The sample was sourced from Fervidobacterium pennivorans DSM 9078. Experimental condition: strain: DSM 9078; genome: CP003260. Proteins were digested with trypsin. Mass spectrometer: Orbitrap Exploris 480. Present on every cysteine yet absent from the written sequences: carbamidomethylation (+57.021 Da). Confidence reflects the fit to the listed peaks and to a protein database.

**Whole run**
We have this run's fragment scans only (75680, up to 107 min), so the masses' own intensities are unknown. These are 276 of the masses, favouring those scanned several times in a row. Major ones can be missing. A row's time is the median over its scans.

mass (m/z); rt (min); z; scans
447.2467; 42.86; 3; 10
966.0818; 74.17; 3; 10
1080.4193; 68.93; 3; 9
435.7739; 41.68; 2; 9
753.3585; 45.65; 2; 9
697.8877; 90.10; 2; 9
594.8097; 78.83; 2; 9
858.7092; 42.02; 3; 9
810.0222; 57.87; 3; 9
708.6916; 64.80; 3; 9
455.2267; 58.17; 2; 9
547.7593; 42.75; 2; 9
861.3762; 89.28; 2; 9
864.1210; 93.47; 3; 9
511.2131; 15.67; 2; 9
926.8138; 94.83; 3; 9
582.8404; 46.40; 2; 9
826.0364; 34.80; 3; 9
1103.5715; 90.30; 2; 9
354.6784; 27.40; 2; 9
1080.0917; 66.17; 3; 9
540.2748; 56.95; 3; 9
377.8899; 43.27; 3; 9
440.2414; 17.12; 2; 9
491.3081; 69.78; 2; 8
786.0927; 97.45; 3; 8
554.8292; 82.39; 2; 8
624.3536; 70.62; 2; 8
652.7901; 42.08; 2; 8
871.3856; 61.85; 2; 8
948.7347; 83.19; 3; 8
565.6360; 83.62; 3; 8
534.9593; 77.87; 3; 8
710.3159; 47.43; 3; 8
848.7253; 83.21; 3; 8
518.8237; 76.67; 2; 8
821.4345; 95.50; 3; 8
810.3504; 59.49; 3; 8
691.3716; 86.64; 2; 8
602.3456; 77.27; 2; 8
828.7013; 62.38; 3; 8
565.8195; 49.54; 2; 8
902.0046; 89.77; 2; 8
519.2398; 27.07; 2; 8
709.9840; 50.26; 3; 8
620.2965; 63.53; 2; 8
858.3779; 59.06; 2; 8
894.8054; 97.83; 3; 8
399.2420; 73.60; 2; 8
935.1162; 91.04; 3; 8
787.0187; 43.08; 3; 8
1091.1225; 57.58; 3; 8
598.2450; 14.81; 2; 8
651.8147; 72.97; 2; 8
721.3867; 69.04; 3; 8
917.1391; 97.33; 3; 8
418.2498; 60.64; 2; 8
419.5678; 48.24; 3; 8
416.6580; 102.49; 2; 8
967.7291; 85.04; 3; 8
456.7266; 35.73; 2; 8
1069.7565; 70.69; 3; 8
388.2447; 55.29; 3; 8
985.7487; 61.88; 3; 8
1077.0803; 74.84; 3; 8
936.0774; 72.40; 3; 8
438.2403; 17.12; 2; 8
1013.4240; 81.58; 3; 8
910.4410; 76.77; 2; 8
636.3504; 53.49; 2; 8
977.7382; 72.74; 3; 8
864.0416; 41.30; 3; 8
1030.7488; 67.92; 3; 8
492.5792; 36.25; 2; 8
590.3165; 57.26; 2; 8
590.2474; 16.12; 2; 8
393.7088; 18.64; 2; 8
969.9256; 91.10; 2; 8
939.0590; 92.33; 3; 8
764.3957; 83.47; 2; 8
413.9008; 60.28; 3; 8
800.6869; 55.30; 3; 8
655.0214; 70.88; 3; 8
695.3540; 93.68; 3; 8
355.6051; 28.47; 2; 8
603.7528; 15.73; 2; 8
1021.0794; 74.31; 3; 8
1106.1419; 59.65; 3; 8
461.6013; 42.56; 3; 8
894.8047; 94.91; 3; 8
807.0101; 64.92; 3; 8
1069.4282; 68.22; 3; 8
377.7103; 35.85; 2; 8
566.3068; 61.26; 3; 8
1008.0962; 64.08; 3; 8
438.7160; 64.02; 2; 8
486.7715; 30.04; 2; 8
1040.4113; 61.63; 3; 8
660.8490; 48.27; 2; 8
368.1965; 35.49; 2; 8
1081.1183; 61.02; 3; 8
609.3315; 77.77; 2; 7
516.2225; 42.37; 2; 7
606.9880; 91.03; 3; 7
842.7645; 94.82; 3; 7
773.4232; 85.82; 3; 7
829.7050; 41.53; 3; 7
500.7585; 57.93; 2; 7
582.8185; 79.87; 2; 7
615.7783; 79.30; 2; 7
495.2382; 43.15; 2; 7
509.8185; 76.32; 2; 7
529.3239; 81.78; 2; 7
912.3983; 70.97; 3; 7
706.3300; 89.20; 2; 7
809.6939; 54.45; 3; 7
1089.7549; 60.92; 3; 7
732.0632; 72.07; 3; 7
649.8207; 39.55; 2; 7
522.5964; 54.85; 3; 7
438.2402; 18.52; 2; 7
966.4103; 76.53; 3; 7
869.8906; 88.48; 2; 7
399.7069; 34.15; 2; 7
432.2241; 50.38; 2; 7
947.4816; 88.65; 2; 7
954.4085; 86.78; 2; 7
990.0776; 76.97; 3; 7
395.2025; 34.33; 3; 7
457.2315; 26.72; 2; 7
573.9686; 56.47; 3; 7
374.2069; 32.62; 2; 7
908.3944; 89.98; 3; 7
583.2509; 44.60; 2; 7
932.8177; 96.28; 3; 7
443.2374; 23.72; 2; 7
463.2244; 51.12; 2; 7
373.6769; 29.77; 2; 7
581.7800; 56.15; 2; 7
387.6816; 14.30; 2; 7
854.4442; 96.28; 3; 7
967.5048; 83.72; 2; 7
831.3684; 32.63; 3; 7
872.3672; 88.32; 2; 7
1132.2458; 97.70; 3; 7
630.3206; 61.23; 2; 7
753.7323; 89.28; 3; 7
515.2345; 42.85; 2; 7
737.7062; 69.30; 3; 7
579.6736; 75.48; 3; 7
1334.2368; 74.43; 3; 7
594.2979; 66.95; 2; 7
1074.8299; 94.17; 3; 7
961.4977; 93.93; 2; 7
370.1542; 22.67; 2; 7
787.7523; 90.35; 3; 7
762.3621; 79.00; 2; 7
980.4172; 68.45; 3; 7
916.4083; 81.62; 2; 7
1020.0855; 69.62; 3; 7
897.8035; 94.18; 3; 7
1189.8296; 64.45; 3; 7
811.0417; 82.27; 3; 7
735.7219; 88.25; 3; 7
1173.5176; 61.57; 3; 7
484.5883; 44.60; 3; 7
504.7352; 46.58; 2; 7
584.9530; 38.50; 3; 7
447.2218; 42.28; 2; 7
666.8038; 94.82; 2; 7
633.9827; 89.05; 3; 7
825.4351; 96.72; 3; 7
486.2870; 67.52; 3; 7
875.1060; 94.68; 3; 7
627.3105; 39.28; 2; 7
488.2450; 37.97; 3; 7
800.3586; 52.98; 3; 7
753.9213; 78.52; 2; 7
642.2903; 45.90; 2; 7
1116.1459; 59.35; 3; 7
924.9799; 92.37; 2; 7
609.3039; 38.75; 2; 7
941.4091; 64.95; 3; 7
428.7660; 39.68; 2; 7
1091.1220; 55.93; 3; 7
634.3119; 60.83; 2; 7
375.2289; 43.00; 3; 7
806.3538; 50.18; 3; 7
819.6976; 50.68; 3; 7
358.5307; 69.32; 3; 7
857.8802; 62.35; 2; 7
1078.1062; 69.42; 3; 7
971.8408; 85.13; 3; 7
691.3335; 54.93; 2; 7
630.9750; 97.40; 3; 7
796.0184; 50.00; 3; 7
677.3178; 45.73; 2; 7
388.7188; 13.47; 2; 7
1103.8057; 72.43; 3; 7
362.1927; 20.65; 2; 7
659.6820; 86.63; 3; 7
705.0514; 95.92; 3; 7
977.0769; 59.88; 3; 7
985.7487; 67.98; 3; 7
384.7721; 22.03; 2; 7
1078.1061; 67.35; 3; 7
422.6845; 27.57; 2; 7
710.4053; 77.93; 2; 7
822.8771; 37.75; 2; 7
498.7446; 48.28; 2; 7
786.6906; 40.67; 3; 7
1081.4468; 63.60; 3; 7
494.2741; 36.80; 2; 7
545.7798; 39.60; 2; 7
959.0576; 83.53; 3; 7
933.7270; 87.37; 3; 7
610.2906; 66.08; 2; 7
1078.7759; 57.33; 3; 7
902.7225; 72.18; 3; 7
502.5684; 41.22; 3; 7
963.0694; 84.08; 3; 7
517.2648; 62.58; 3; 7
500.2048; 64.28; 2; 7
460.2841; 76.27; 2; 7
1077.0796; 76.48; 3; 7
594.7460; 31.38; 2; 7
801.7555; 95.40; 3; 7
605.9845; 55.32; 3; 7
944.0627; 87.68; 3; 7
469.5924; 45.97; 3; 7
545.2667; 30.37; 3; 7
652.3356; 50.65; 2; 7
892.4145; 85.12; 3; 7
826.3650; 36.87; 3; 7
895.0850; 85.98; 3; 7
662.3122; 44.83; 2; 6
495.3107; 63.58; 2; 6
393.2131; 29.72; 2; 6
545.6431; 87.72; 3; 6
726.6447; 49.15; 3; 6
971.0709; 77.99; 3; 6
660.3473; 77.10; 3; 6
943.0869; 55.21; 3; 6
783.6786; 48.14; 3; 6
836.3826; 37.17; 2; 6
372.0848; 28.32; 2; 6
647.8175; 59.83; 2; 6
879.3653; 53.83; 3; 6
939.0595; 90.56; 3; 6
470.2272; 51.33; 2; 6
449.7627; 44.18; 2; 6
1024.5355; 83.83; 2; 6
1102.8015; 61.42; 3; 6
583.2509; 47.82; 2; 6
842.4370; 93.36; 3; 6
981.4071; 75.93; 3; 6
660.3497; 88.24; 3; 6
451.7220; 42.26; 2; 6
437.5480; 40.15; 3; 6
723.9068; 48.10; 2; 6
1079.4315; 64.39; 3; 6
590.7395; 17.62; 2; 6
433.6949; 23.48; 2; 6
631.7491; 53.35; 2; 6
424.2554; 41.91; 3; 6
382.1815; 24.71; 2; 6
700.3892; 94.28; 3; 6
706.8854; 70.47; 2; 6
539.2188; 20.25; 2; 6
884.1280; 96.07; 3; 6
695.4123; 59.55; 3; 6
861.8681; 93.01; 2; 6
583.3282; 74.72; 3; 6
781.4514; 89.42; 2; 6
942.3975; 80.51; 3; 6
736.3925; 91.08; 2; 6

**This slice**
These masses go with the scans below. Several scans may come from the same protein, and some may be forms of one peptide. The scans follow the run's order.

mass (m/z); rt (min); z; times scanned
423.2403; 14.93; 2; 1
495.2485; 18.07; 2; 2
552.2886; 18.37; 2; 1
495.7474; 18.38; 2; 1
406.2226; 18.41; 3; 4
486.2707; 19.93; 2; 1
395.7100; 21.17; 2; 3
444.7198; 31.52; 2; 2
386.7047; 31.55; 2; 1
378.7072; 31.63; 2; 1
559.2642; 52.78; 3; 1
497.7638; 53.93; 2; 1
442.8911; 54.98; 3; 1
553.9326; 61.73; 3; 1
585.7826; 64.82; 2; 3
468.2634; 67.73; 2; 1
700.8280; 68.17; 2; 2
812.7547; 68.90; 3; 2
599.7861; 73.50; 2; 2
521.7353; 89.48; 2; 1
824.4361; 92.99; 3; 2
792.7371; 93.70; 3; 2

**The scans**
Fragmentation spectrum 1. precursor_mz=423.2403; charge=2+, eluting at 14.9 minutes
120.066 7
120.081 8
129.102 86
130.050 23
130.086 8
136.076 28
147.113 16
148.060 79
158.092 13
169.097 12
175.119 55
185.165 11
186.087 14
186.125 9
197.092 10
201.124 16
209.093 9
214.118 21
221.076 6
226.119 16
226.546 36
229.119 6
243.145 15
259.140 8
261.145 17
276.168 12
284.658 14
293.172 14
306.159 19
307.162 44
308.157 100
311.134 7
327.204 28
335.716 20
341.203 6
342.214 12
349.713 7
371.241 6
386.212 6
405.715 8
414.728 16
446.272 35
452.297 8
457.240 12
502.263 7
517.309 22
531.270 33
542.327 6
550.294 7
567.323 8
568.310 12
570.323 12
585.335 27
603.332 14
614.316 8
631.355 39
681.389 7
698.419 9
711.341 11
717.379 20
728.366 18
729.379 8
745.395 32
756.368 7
Marked peaks: 148.060 y1 +E, 261.145 y2 +I, 603.332 y5 +ITQ, 717.379 y6 +N, 243.145 b2 +KN, 585.335 b5 +ITQ, 293.172 b5^2, 698.419 b6 +I, 349.713 b6^2, 130.050 y1-18, 226.119 b2-17, 567.323 b5-18, 568.310 b5-17, 284.658 b5-17^2, 681.389 b6-17, 341.203 b6-17^2, 414.728 p-17^2, 457.240 internal-NITQ
Possible identities:
1. KNITQIE | fairly confident, 85%
From: DNA protecting protein DprA (Ferpe_1829, H9UED7)

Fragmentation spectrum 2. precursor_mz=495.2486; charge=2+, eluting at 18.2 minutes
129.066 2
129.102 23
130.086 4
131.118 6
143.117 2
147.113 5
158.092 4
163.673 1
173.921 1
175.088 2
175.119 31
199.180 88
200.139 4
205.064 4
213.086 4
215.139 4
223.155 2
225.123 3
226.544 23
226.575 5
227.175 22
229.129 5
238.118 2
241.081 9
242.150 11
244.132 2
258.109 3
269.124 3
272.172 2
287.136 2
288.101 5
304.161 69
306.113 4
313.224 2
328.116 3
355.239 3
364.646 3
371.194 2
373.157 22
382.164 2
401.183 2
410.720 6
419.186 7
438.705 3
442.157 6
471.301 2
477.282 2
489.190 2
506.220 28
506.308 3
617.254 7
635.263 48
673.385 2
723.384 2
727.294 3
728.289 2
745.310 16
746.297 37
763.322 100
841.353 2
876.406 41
Marked peaks: 175.119 y1 +R, 304.161 y2 +E, 419.186 y3 +D, 506.220 y4 +S, 635.263 y5 +E, 763.322 y6 +Q, 382.164 y6^2, 876.406 y7 +L, 438.705 y7^2, 227.175 b2 +IL, 158.092 y1-17, 287.136 y2-17, 489.190 y4-17, 617.254 y5-18, 745.310 y6-18, 746.297 y6-17, 373.157 y6-18^2, 199.180 a2, 242.150 internal-LQ, 258.109 internal-QE, 371.194 internal-LQE
Possible identities:
1. ILQESDER | confident, 99%
From: 8-amino-7-ketopelargonate synthase (Ferpe_1636, H9UDV1)

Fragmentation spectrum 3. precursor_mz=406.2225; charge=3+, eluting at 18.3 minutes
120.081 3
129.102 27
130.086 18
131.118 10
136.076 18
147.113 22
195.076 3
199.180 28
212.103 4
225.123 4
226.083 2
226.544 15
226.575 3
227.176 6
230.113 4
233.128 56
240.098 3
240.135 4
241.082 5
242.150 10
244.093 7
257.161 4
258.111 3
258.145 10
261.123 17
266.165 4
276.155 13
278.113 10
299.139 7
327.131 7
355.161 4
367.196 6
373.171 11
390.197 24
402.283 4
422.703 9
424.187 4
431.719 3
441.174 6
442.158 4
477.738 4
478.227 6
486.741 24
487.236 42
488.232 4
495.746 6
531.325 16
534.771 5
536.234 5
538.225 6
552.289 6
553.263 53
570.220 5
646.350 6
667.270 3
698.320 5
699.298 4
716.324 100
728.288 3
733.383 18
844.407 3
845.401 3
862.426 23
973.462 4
Compared with scan 2, this peptide measures about 227.16 Da heavier. Shared peaks include scan 2's b2. Moved by the same mass: scan 2's y1 to 402.283 (y3 here), y2 to 531.325 (y4 here), y3 to 646.350 (y5 here), y4 to 733.383 (y6 here), y5 to 862.426 (y7 here).
Marked peaks: 147.113 y1 +K, 402.283 y3 +RV, 531.325 y4 +E, 266.165 y4^2, 646.350 y5 +D, 733.383 y6 +S, 367.196 y6^2, 862.426 y7 +E, 431.719 y7^2, 495.746 y8^2 +Q, 552.289 y9^2 +L, 227.176 b2 +IL, 129.102 y1-18, 130.086 y1-17, 257.161 y4-18^2, 845.401 y7-17, 973.462 y8-17, 486.741 y8-18^2, 487.236 y8-17^2, 199.180 a2
Possible identities:
1. ILQESDERVK | confident, 99%
From: 8-amino-7-ketopelargonate synthase (Ferpe_1636, H9UDV1)

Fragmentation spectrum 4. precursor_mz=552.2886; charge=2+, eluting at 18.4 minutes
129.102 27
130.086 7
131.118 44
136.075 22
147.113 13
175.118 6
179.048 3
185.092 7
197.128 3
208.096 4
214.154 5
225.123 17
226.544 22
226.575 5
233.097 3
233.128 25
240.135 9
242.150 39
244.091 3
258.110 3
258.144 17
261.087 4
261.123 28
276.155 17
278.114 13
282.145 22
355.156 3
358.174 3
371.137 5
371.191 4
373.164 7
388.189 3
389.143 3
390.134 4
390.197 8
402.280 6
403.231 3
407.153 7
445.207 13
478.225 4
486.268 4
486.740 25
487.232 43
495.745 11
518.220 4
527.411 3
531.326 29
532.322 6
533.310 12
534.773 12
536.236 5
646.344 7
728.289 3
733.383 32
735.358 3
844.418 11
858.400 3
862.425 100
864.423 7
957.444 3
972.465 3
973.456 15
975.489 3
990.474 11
Relative to scan 3, this peptide measures about 113.08 Da lighter. Shared peaks include that scan's y1, y3, y4, y5, y6, y7 and y8^2.
Marked peaks: 147.113 y1 +K, 402.280 y3 +RV, 531.326 y4 +E, 646.344 y5 +D, 733.383 y6 +S, 862.425 y7 +E, 990.474 y8 +Q, 495.745 y8^2, 242.150 b2 +LQ, 371.191 b3 +E, 858.400 b7, 129.102 y1-18, 130.086 y1-17, 844.418 y7-18, 972.465 y8-18, 973.456 y8-17, 486.740 y8-18^2, 487.232 y8-17^2, 225.123 b2-17, 214.154 a2, 258.110 internal-QE
Possible identities:
1. LQESDERVK | confident, 99%
From: 8-amino-7-ketopelargonate synthase (Ferpe_1636, H9UDV1)

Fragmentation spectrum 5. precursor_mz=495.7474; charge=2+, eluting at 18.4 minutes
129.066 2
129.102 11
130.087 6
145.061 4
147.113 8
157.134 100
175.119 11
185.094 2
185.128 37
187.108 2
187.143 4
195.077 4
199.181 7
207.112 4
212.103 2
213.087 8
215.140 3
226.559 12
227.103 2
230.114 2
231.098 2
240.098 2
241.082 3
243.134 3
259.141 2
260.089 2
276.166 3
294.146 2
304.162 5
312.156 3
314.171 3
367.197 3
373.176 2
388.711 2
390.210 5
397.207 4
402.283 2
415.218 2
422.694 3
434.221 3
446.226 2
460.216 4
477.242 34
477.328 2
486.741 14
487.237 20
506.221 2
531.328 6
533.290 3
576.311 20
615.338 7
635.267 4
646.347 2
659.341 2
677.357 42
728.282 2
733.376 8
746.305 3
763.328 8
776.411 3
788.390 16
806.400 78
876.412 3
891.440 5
Compared with scan 4, the neutral mass is about 113.08 Da lighter. Recurring here: that scan's y1, y3, y4, y5 and y6.
Marked peaks: 147.113 y1 +K, 402.283 y3 +RV, 531.328 y4 +E, 646.347 y5 +D, 733.376 y6 +S, 367.197 y6^2, 422.694 b7^2, 129.102 y1-18, 130.087 y1-17, 240.098 b2-18, 241.082 b2-17, 728.282 b6-17, 230.114 a2, 486.741 p-18^2, 487.237 p-17^2
Possible identities:
1. QESDERVK | leaning, 80%
From: 8-amino-7-ketopelargonate synthase (Ferpe_1636, H9UDV1), if the peptide is right

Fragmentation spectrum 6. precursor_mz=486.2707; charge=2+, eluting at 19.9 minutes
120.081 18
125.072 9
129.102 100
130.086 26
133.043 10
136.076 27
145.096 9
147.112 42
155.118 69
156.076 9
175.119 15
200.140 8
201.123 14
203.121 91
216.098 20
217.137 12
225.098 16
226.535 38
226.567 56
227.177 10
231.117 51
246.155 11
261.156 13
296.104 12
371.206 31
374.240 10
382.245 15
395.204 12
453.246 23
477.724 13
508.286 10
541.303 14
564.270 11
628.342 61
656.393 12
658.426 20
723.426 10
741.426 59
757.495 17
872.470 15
Marked peaks: 147.112 y1 +K, 371.206 y3 +HS, 541.303 y5 +AV, 628.342 y6 +S, 741.426 y7 +I, 872.470 y8 +M, 231.117 b2 +VM, 129.102 y1-18, 130.086 y1-17, 453.246 y4-17, 723.426 y7-18, 203.121 a2, 201.123 internal-IS, 225.098 internal-HS, 395.204 internal-SAVH
Possible identities:
1. VMISAVHSK | confident, 99%
From: 8-amino-7-ketopelargonate synthase (Ferpe_1636, H9UDV1)

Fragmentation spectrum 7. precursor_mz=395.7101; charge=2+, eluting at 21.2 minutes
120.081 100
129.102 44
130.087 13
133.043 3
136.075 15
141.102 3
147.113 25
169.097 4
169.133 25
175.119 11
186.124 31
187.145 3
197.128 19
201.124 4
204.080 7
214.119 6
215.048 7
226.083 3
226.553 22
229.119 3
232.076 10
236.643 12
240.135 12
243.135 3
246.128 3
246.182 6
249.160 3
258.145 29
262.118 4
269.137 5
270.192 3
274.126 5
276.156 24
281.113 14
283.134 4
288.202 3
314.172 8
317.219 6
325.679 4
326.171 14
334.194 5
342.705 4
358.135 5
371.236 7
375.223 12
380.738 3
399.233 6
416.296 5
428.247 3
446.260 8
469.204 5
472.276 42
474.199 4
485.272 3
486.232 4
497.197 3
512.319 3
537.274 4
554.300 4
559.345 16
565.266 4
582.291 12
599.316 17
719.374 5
Marked peaks: 147.113 y1 +K, 246.182 y2 +V, 317.219 y3 +A, 446.260 y4 +E, 559.345 y5 +L, 719.374 y6 +C, 232.076 b2 +AC, 474.199 b4 +LE, 129.102 y1-18, 130.087 y1-17, 428.247 y4-18, 204.080 a2, 133.043 immonium C(cam)
Possible identities:
1. ACLEAVK | fairly confident, 90%
From: 8-amino-7-ketopelargonate synthase (Ferpe_1636, H9UDV1)

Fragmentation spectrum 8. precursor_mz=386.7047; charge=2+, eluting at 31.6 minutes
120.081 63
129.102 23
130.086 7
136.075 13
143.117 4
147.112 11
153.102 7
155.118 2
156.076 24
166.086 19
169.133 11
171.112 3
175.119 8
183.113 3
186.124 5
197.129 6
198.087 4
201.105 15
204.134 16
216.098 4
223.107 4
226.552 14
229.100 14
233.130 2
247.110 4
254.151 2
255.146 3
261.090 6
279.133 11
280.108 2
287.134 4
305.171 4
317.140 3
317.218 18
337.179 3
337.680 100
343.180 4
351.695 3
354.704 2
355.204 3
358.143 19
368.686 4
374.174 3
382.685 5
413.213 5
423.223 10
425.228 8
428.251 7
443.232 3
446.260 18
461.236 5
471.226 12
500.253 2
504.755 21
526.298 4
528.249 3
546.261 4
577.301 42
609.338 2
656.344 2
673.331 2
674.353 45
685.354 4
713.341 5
Marked peaks: 156.076 y1 +H, 255.146 y2 +V, 413.213 y4 +SA, 526.298 y5 +I, 673.331 y6 +M(ox), 247.110 b2 +VM(ox), 609.338 y6-64, 183.113 b2-64, 229.100 b2-18, 500.253 b5-18, 354.704 p-64^2
Possible identities:
1. VM(ox)ISAVH | leaning, 75%
From: 8-amino-7-ketopelargonate synthase (Ferpe_1636, H9UDV1), if the peptide is right

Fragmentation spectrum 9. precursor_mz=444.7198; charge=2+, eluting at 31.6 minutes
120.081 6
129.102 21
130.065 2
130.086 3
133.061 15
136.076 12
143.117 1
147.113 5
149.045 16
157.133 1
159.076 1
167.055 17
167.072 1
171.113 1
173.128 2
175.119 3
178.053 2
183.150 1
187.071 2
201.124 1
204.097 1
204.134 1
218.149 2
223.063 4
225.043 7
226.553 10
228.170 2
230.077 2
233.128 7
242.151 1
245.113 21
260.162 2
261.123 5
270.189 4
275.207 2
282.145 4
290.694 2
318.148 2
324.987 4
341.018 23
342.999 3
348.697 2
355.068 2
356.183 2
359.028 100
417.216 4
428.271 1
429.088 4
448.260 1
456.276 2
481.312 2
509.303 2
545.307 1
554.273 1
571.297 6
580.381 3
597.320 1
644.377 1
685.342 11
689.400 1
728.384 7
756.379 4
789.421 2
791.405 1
Marked peaks: 133.061 y1 +N, 204.097 y2 +A, 270.189 b2 +RL, 456.276 b3 +W, 571.297 b4 +D, 685.342 b5 +N, 756.379 b6 +A, 187.071 y2-17, 554.273 b4-17, 428.271 a3, 728.384 a6
Possible identities:
1. RLWDNAN | tentative, 50%
From: 8-amino-7-ketopelargonate synthase (Ferpe_1636, H9UDV1), if the peptide is right

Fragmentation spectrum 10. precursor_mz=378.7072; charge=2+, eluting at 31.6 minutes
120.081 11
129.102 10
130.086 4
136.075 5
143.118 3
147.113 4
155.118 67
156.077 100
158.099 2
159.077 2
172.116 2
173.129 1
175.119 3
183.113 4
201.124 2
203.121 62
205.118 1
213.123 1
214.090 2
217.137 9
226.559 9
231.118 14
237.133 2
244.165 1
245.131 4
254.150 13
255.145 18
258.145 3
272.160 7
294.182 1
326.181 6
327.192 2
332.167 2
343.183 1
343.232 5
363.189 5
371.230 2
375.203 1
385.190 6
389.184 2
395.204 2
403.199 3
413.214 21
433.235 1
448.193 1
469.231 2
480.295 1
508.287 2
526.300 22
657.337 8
Relative to scan 6, this peptide measures about 215.13 Da lighter. Shared peaks include that scan's b2. Moved by the same mass: that scan's y3 to 156.077 (y1 here), y5 to 326.181 (y3 here), y6 to 413.214 (y4 here), y7 to 526.300 (y5 here), y8 to 657.337 (y6 here).
Marked peaks: 156.077 y1 +H, 255.145 y2 +V, 326.181 y3 +A, 413.214 y4 +S, 526.300 y5 +I, 657.337 y6 +M, 231.118 b2 +VM, 237.133 y2-18, 395.204 y4-18, 508.287 y5-18, 203.121 a2, 159.077 internal-SA, 173.129 internal-IS-28, 183.113 internal-IS-18, 201.124 internal-IS, 217.137 internal-MI-28, 245.131 internal-MI, 254.150 internal-ISA-18, 258.145 internal-SAV, 272.160 internal-ISA, 371.230 internal-ISAV, 403.199 internal-MISA
Possible identities:
1. VMISAVH | confident, 99%
From: 8-amino-7-ketopelargonate synthase (Ferpe_1636, H9UDV1)

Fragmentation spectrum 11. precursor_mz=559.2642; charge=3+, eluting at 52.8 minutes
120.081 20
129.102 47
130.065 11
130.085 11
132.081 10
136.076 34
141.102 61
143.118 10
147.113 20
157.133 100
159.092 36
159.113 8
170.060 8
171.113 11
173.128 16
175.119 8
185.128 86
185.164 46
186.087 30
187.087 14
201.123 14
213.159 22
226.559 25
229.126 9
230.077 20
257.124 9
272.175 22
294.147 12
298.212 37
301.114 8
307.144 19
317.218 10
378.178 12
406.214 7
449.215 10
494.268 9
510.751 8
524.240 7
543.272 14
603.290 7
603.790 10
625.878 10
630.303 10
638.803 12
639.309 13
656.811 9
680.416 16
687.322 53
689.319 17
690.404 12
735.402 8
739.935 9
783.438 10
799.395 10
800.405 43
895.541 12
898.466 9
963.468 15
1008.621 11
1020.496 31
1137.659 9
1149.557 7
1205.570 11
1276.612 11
Marked peaks: 147.113 y1 +K, 294.147 y2 +M(ox), 524.240 y4 +TE, 799.395 y6 +FK, 129.102 y1-18, 130.085 y1-17, 735.402 y6-64, 898.466 y7-64, 272.175 a2, 120.081 immonium F, 136.076 immonium Y, 159.092 immonium W
Possible identities:
1. LWDNANYFKTEM(ox)K | fairly confident, 90%
From: 8-amino-7-ketopelargonate synthase (Ferpe_1636, H9UDV1)
Probably co-isolated: AILVAGGAGYIGSHVCK (3+), giving 185.128 b2, 298.212 b3, 307.144 y2, 406.214 y3, 543.272 y4, 630.303 y5, 687.322 y6, 800.405 y7, 963.468 y8, 1020.496 y9, 1205.570 y12, 1276.612 y13

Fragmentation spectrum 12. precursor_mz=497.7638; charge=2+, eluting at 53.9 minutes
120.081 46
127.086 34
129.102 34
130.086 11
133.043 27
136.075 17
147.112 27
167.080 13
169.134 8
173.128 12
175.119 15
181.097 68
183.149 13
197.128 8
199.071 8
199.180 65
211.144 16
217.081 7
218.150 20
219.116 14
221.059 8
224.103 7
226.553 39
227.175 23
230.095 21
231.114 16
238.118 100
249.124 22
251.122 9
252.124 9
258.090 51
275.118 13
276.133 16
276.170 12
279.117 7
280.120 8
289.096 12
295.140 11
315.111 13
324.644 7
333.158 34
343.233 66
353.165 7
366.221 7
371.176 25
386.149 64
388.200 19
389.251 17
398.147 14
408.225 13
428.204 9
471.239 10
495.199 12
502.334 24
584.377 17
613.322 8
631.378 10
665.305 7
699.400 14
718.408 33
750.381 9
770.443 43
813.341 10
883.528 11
Marked peaks: 175.119 y1 +R, 276.170 y2 +T, 389.251 y3 +I, 502.334 y4 +L, 631.378 y5 +E, 718.408 y6 +S, 249.124 a2, 120.081 immonium F
Possible identities:
1. EFSELITR | fairly confident, 90%
From: DNA protecting protein DprA (Ferpe_1829, H9UED7)

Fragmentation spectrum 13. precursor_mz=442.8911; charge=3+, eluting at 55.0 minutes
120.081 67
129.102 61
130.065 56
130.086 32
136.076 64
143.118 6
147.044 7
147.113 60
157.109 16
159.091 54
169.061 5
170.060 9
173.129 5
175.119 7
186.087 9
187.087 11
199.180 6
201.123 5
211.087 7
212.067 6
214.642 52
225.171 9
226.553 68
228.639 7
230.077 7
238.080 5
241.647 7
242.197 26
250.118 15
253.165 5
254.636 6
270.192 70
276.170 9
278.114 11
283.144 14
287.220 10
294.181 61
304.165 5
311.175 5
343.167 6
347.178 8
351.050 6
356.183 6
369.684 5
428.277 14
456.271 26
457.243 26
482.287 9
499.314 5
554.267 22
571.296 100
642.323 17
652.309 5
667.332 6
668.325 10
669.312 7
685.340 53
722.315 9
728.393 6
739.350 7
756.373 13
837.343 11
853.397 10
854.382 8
Marked peaks: 147.113 y1 +K, 294.181 y2 +F, 457.243 y3 +Y, 642.323 y5 +AN, 270.192 b2 +RL, 456.271 b3 +W, 228.639 b3^2, 571.296 b4 +D, 685.340 b5 +N, 756.373 b6 +A, 129.102 y1-18, 130.086 y1-17, 276.170 y2-18, 253.165 b2-17, 554.267 b4-17, 667.332 b5-18, 739.350 b6-17, 369.684 b6-18^2, 853.397 b7-17, 242.197 a2, 428.277 a3, 186.087 internal-NA, 230.077 internal-DN, 250.118 internal-NY-28, 278.114 internal-NY, 120.081 immonium F, 136.076 immonium Y, 159.091 immonium W
Possible identities:
1. RLWDNANYFK | confident, 99%
From: 8-amino-7-ketopelargonate synthase (Ferpe_1636, H9UDV1)

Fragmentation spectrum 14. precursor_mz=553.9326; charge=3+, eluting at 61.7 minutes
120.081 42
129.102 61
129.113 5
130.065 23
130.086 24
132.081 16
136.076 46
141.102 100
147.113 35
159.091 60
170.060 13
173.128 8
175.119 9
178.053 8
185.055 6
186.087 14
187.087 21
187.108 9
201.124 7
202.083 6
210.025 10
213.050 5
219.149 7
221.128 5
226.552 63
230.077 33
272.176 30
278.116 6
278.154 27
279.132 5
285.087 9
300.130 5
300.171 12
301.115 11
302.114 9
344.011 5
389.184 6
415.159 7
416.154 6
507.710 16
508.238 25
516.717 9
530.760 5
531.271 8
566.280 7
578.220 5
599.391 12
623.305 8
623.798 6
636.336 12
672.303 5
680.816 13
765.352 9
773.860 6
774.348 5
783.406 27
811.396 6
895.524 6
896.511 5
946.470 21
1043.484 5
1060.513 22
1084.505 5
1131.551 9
Relative to scan 11, this peptide measures about 15.99 Da lighter. Shared peaks include scan 11's y1. Moved by the same mass: that scan's y2 to 278.154, y4 to 508.238, y6 to 783.406.
Marked peaks: 147.113 y1 +K, 278.154 y2 +M, 508.238 y4 +TE, 636.336 y5 +K, 783.406 y6 +F, 946.470 y7 +Y, 1060.513 y8 +N, 530.760 y8^2, 1131.551 y9 +A, 566.280 y9^2, 623.305 y10^2 +N, 680.816 y11^2 +D, 773.860 y12^2 +W, 300.171 b2 +LW, 129.102 y1-18, 130.086 y1-17, 389.184 y3-18, 1043.484 y8-17, 672.303 y11-17^2, 272.176 a2, 186.087 internal-NA, 202.083 internal-DN-28, 230.077 internal-DN, 278.116 internal-NY, 300.130 internal-NAN, 301.115 internal-DNA, 302.114 internal-WD, 415.159 internal-DNAN, 416.154 internal-WDN, 120.081 immonium F, 136.076 immonium Y, 159.091 immonium W
Possible identities:
1. LWDNANYFKTEMK | confident, 99%
From: 8-amino-7-ketopelargonate synthase (Ferpe_1636, H9UDV1)

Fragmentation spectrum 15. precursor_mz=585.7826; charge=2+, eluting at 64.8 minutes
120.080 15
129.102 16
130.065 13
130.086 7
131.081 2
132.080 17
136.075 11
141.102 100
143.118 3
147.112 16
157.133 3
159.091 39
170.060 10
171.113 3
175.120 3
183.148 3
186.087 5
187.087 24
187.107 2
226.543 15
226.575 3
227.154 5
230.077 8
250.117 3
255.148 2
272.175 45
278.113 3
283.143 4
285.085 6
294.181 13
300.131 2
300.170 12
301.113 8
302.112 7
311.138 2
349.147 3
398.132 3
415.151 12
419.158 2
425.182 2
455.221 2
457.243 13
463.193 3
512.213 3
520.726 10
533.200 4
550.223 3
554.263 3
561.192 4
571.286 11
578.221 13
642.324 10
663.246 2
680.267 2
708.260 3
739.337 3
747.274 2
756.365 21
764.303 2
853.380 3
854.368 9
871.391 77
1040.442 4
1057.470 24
Against scan 13, the neutral mass is about 156.10 Da lighter. Recurring here: scan 13's y1, y2, y3 and y5. Moved by the same mass: scan 13's b3 to 300.170 (b2 here).
Marked peaks: 147.112 y1 +K, 294.181 y2 +F, 457.243 y3 +Y, 571.286 y4 +N, 642.324 y5 +A, 756.365 y6 +N, 871.391 y7 +D, 1057.470 y8 +W, 300.170 b2 +LW, 129.102 y1-18, 130.086 y1-17, 554.263 y4-17, 739.337 y6-17, 853.380 y7-18, 854.368 y7-17, 1040.442 y8-17, 520.726 y8-17^2, 512.213 b4-17, 272.175 a2, 186.087 internal-NA, 230.077 internal-DN, 250.117 internal-NY-28, 278.113 internal-NY, 283.143 internal-YF-28, 300.131 internal-NAN, 301.113 internal-DNA, 302.112 internal-WD, 311.138 internal-YF, 349.147 internal-ANY, 425.182 internal-NYF, 463.193 internal-NANY, 120.080 immonium F, 136.075 immonium Y, 159.091 immonium W
Possible identities:
1. LWDNANYFK | confident, 99%
From: 8-amino-7-ketopelargonate synthase (Ferpe_1636, H9UDV1)

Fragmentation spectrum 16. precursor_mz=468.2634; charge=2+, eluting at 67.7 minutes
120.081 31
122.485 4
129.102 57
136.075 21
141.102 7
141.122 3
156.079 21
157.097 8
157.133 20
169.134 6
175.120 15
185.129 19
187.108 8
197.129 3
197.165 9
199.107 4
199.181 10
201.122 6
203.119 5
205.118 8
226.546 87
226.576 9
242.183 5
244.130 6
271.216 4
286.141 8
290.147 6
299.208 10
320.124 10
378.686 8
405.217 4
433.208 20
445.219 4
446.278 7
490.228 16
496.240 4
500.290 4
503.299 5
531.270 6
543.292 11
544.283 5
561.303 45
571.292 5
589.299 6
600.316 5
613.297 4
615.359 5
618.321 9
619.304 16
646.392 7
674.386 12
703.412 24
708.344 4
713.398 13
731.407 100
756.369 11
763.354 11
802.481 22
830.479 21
Marked peaks: 205.118 y2 +VS, 242.183 b2 +KL, 299.208 b3 +G, 446.278 b4 +F, 561.303 b5 +D, 674.386 b6 +L, 731.407 b7 +G, 830.479 b8 +V, 187.108 y2-18, 244.130 y3-18, 619.304 y6-18, 543.292 b5-18, 544.283 b5-17, 713.398 b7-18, 271.216 a3, 646.392 a6, 703.412 a7, 802.481 a8, 286.141 internal-DLG, 320.124 internal-GFD, 433.208 internal-LGFD, 120.081 immonium F
Possible identities:
1. KLGFDLGVS | confident, 99%
From: 8-amino-7-ketopelargonate synthase (Ferpe_1636, H9UDV1)

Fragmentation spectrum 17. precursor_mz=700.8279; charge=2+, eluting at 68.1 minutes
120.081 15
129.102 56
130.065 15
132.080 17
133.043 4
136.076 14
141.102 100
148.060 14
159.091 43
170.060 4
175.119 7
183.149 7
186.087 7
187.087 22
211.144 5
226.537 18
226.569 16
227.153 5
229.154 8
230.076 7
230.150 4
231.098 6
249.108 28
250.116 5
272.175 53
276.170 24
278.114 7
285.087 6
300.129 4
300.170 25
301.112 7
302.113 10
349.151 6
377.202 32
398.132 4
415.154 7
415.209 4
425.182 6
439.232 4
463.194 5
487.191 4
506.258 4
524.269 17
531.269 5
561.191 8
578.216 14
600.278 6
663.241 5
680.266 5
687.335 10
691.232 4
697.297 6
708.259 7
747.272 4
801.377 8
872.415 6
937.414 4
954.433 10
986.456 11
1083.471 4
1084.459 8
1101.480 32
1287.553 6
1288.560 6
Relative to scan 15, this peptide measures about 230.09 Da heavier. Shared peaks include scan 15's b2. Shifted by that mass: scan 15's y1 to 377.202 (y3 here), y2 to 524.269 (y4 here), y3 to 687.335 (y5 here), y4 to 801.377 (y6 here), y5 to 872.415 (y7 here).
Marked peaks: 148.060 y1 +E, 249.108 y2 +T, 377.202 y3 +K, 524.269 y4 +F, 687.335 y5 +Y, 801.377 y6 +N, 872.415 y7 +A, 986.456 y8 +N, 1101.480 y9 +D, 1287.553 y10 +W, 300.170 b2 +LW, 600.278 b5 +DNA, 231.098 y2-18, 506.258 y4-18, 1083.471 y9-18, 1084.459 y9-17, 697.297 b6-17, 272.175 a2, 186.087 internal-NA, 230.076 internal-DN, 230.150 internal-KT, 276.170 internal-FK, 278.114 internal-NY, 300.129 internal-NAN, 301.112 internal-DNA, 302.113 internal-WD, 349.151 internal-ANY, 415.154 internal-DNAN, 425.182 internal-NYF, 439.232 internal-YFK, 463.194 internal-NANY, 487.191 internal-WDNA, 120.081 immonium F, 136.076 immonium Y, 159.091 immonium W, 1288.560 y10+i
Possible identities:
1. LWDNANYFKTE | confident, 99%
From: 8-amino-7-ketopelargonate synthase (Ferpe_1636, H9UDV1)

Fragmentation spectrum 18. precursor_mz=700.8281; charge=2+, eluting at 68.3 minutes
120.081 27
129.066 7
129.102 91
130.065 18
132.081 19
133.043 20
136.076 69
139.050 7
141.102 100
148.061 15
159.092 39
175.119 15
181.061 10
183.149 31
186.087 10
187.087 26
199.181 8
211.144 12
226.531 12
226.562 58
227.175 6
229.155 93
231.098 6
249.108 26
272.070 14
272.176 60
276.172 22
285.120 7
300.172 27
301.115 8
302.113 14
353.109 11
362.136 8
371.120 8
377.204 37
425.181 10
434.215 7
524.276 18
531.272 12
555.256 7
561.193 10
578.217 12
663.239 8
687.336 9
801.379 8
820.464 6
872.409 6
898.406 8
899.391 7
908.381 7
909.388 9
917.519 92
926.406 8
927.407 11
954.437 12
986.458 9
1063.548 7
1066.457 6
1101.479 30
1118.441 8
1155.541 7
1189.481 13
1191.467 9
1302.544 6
Same precursor as scan 17 and at about the same time. The peaks in common include scan 17's y2, y3, y4, y5, y6, y7, y8 and y9.
Marked peaks: 148.061 y1 +E, 249.108 y2 +T, 377.204 y3 +K, 524.276 y4 +F, 687.336 y5 +Y, 801.379 y6 +N, 872.409 y7 +A, 986.458 y8 +N, 1101.479 y9 +D, 300.172 b2 +LW, 231.098 y2-18, 272.176 a2, 301.115 internal-DNA, 425.181 internal-NYF, 120.081 immonium F, 136.076 immonium Y, 159.092 immonium W
Possible identities:
1. LWDNANYFKTE | confident, 99%
From: 8-amino-7-ketopelargonate synthase (Ferpe_1636, H9UDV1)

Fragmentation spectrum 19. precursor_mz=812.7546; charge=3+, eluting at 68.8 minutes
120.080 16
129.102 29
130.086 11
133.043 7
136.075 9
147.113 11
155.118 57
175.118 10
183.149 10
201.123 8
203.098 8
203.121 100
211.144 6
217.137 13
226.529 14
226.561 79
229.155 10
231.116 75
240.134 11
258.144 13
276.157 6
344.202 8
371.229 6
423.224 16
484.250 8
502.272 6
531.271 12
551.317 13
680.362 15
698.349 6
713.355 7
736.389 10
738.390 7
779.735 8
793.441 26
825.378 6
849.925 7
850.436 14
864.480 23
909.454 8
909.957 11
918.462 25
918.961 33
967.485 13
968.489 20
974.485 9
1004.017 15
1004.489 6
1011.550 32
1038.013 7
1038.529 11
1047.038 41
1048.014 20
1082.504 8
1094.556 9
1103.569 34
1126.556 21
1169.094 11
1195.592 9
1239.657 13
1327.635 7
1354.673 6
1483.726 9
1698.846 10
Marked peaks: 147.113 y1 +K, 276.157 y2 +E, 423.224 y3 +F, 551.317 y4 +K, 680.362 y5 +E, 793.441 y6 +L, 864.480 y7 +A, 1011.550 y8 +F, 1239.657 y10 +LD, 1354.673 y11 +D, 1483.726 y12 +E, 1698.846 y14 +SK, 849.925 y14^2, 918.462 y15^2 +H, 1047.038 y18^2 +SAV, 1103.569 y19^2 +I, 1169.094 y20^2 +M, 779.735 y20^3, 231.116 b2 +VM, 344.202 b3 +I, 502.272 b5 +SA, 738.390 b7 +VH, 713.355 b13^2, 129.102 y1-18, 130.086 y1-17, 258.144 y2-18, 909.454 y15-18^2, 909.957 y15-17^2, 1038.013 y18-18^2, 1038.529 y18-17^2, 1094.556 y19-18^2, 484.250 b5-18, 203.121 a2, 201.123 internal-IS, 371.229 internal-LEK, 120.080 immonium F, 918.961 y15^2+i
Possible identities:
1. VMISAVHSKEDLDFALEKFEK | confident, 99%
From: 8-amino-7-ketopelargonate synthase (Ferpe_1636, H9UDV1)

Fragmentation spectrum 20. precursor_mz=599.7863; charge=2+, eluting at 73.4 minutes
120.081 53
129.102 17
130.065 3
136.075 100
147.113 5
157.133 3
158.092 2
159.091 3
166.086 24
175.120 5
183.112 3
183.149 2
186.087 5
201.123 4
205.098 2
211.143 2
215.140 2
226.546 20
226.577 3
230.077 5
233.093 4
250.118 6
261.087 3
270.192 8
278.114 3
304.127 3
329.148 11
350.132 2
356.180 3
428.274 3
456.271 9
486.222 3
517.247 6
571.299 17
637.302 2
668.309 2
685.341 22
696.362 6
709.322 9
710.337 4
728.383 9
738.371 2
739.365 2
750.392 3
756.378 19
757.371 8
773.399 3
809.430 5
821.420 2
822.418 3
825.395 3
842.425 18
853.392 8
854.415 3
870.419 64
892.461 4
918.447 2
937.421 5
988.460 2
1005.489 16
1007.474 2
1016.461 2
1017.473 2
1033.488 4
Against scan 13, the neutral mass is about 128.09 Da lighter. Shared peaks include scan 13's b2, b3, b4, b5 and b6. Shifted by that mass: that scan's y2 to 166.086 (y1 here), y3 to 329.148 (y2 here).
Marked peaks: 166.086 y1 +F, 329.148 y2 +Y, 270.192 b2 +RL, 456.271 b3 +W, 571.299 b4 +D, 685.341 b5 +N, 756.378 b6 +A, 870.419 b7 +N, 1033.488 b8 +Y, 517.247 b8^2, 668.309 b5-17, 738.371 b6-18, 853.392 b7-17, 1016.461 b8-17, 428.274 a3, 728.383 a6, 842.425 a7, 1005.489 a8, 158.092 internal-NA-28, 186.087 internal-NA, 230.077 internal-DN, 250.118 internal-NY-28, 278.114 internal-NY, 120.081 immonium F, 136.075 immonium Y, 159.091 immonium W, 1017.473 b8-17+i
Possible identities:
1. RLWDNANYF | confident, 99%
From: 8-amino-7-ketopelargonate synthase (Ferpe_1636, H9UDV1)

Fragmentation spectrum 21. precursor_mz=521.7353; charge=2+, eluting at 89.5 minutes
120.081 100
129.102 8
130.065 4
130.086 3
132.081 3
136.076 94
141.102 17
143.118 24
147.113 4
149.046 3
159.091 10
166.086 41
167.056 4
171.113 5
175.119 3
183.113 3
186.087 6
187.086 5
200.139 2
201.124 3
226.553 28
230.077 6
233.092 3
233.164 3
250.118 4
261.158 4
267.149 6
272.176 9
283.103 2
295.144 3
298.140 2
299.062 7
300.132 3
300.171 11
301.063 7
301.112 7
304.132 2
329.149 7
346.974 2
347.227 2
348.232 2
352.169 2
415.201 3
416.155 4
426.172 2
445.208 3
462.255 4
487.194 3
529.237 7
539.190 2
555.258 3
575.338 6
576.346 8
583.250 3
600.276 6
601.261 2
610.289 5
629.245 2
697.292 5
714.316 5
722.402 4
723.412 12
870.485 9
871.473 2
Against scan 15, the neutral mass is about 128.09 Da lighter. Shared peaks include that scan's b2. Shifted by that mass: that scan's y2 to 166.086 (y1 here), y3 to 329.149 (y2 here).
Marked peaks: 166.086 y1 +F, 329.149 y2 +Y, 300.171 b2 +LW, 415.201 b3 +D, 529.237 b4 +N, 600.276 b5 +A, 714.316 b6 +N, 583.250 b5-17, 697.292 b6-17, 272.176 a2, 186.087 internal-NA, 230.077 internal-DN, 300.132 internal-NAN, 301.112 internal-DNA, 416.155 internal-WDN, 487.194 internal-WDNA, 120.081 immonium F, 136.076 immonium Y, 159.091 immonium W
Possible identities:
1. LWDNANYF | confident, 98%
From: 8-amino-7-ketopelargonate synthase (Ferpe_1636, H9UDV1)

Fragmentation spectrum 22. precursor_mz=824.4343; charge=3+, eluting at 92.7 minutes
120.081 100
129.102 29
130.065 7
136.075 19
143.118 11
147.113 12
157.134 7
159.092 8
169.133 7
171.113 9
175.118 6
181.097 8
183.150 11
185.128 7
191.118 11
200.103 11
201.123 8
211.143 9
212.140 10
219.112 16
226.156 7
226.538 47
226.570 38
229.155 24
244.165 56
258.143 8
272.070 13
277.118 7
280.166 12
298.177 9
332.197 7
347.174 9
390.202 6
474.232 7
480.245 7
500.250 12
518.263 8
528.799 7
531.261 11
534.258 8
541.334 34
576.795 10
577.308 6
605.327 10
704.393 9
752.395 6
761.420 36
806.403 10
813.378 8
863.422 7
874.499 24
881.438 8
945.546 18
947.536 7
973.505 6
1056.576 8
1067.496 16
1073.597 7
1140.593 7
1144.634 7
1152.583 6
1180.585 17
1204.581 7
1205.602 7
Marked peaks: 147.113 y1 +K, 244.165 y2 +P, 541.334 y5 +PTV, 704.393 y6 +Y, 761.420 y7 +G, 874.499 y8 +I, 945.546 y9 +A, 1073.597 y10 +Q, 1144.634 y11 +A, 605.327 b5, 752.395 b6 +F, 881.438 b7 +E, 1067.496 b9 +EG, 534.258 b9^2, 1180.585 b10 +I, 129.102 y1-18, 226.156 y2-18, 1056.576 y10-17, 474.232 b4-18, 863.422 b7-18, 143.118 internal-GI-28, 157.134 internal-AI-28, 171.113 internal-GI, 185.128 internal-AI, 191.118 internal-FA-28, 200.103 internal-AQ, 201.123 internal-TV, 219.112 internal-FA, 258.143 internal-KE, 277.118 internal-FE, 280.166 internal-PTV-18, 298.177 internal-PTV, 332.197 internal-IFA, 347.174 internal-FAQ, 390.202 internal-ELF, 120.081 immonium F, 136.075 immonium Y
Possible identities:
1. FSKELFEEGIFAQAIGYPTVPK | confident, 99%
From: 8-amino-7-ketopelargonate synthase (Ferpe_1636, H9UDV1)

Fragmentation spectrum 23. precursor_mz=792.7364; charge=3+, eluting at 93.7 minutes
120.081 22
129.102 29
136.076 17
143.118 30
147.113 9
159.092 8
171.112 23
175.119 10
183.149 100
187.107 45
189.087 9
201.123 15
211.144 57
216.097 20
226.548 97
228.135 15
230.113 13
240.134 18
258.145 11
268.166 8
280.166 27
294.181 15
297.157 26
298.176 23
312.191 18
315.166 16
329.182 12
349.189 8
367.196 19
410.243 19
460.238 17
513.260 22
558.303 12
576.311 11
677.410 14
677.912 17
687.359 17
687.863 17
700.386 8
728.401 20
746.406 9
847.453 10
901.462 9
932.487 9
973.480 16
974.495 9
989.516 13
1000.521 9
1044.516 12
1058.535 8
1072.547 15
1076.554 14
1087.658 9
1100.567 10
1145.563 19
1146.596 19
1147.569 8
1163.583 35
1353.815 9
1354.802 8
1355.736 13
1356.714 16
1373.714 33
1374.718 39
Marked peaks: -
Possible identities: unassigned

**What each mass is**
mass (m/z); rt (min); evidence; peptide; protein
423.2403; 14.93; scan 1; KNITQIE; DNA protecting protein DprA (H9UED7)
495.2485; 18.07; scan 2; ILQESDER; 8-amino-7-ketopelargonate synthase (H9UDV1)
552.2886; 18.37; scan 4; LQESDERVK; 8-amino-7-ketopelargonate synthase (H9UDV1)
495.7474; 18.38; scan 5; QESDERVK (uncertain); 8-amino-7-ketopelargonate synthase (H9UDV1), if the peptide is right
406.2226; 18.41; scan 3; ILQESDERVK; 8-amino-7-ketopelargonate synthase (H9UDV1)
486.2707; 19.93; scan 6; VMISAVHSK; 8-amino-7-ketopelargonate synthase (H9UDV1)
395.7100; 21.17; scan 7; ACLEAVK; 8-amino-7-ketopelargonate synthase (H9UDV1)
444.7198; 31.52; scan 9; RLWDNAN (uncertain); 8-amino-7-ketopelargonate synthase (H9UDV1), if the peptide is right
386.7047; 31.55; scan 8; VM(ox)ISAVH (uncertain); 8-amino-7-ketopelargonate synthase (H9UDV1), if the peptide is right
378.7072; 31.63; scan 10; VMISAVH; 8-amino-7-ketopelargonate synthase (H9UDV1)
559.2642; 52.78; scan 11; LWDNANYFKTEM(ox)K; 8-amino-7-ketopelargonate synthase (H9UDV1)
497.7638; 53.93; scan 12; EFSELITR; DNA protecting protein DprA (H9UED7)
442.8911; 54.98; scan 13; RLWDNANYFK; 8-amino-7-ketopelargonate synthase (H9UDV1)
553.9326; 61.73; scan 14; LWDNANYFKTEMK; 8-amino-7-ketopelargonate synthase (H9UDV1)
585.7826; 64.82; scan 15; LWDNANYFK; 8-amino-7-ketopelargonate synthase (H9UDV1)
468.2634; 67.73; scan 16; KLGFDLGVS; 8-amino-7-ketopelargonate synthase (H9UDV1)
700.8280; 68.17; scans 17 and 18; LWDNANYFKTE; 8-amino-7-ketopelargonate synthase (H9UDV1)
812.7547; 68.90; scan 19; VMISAVHSKEDLDFALEKFEK; 8-amino-7-ketopelargonate synthase (H9UDV1)
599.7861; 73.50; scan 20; RLWDNANYF; 8-amino-7-ketopelargonate synthase (H9UDV1)
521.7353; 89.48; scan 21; LWDNANYF; 8-amino-7-ketopelargonate synthase (H9UDV1)
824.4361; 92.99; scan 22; FSKELFEEGIFAQAIGYPTVPK; 8-amino-7-ketopelargonate synthase (H9UDV1)
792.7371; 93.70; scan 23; unassigned; -

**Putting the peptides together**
- Scans 1 and 12: 2 peptides of DNA protecting protein DprA (Ferpe_1829, H9UED7). These scans cover residues 18-24 and 43-50 of its 336 residues.
- Scans 2, 3, 4, 6, 7, 10, 11, 13, 14, 15, 16, 17, 18, 19, 20, 21 and 22: 15 peptides of 8-amino-7-ketopelargonate synthase (Ferpe_1636, H9UDV1). These scans cover residues 282-321, 339-360 and 367-387 of its 395 residues. Scans 5, 8 and 9 may belong here too.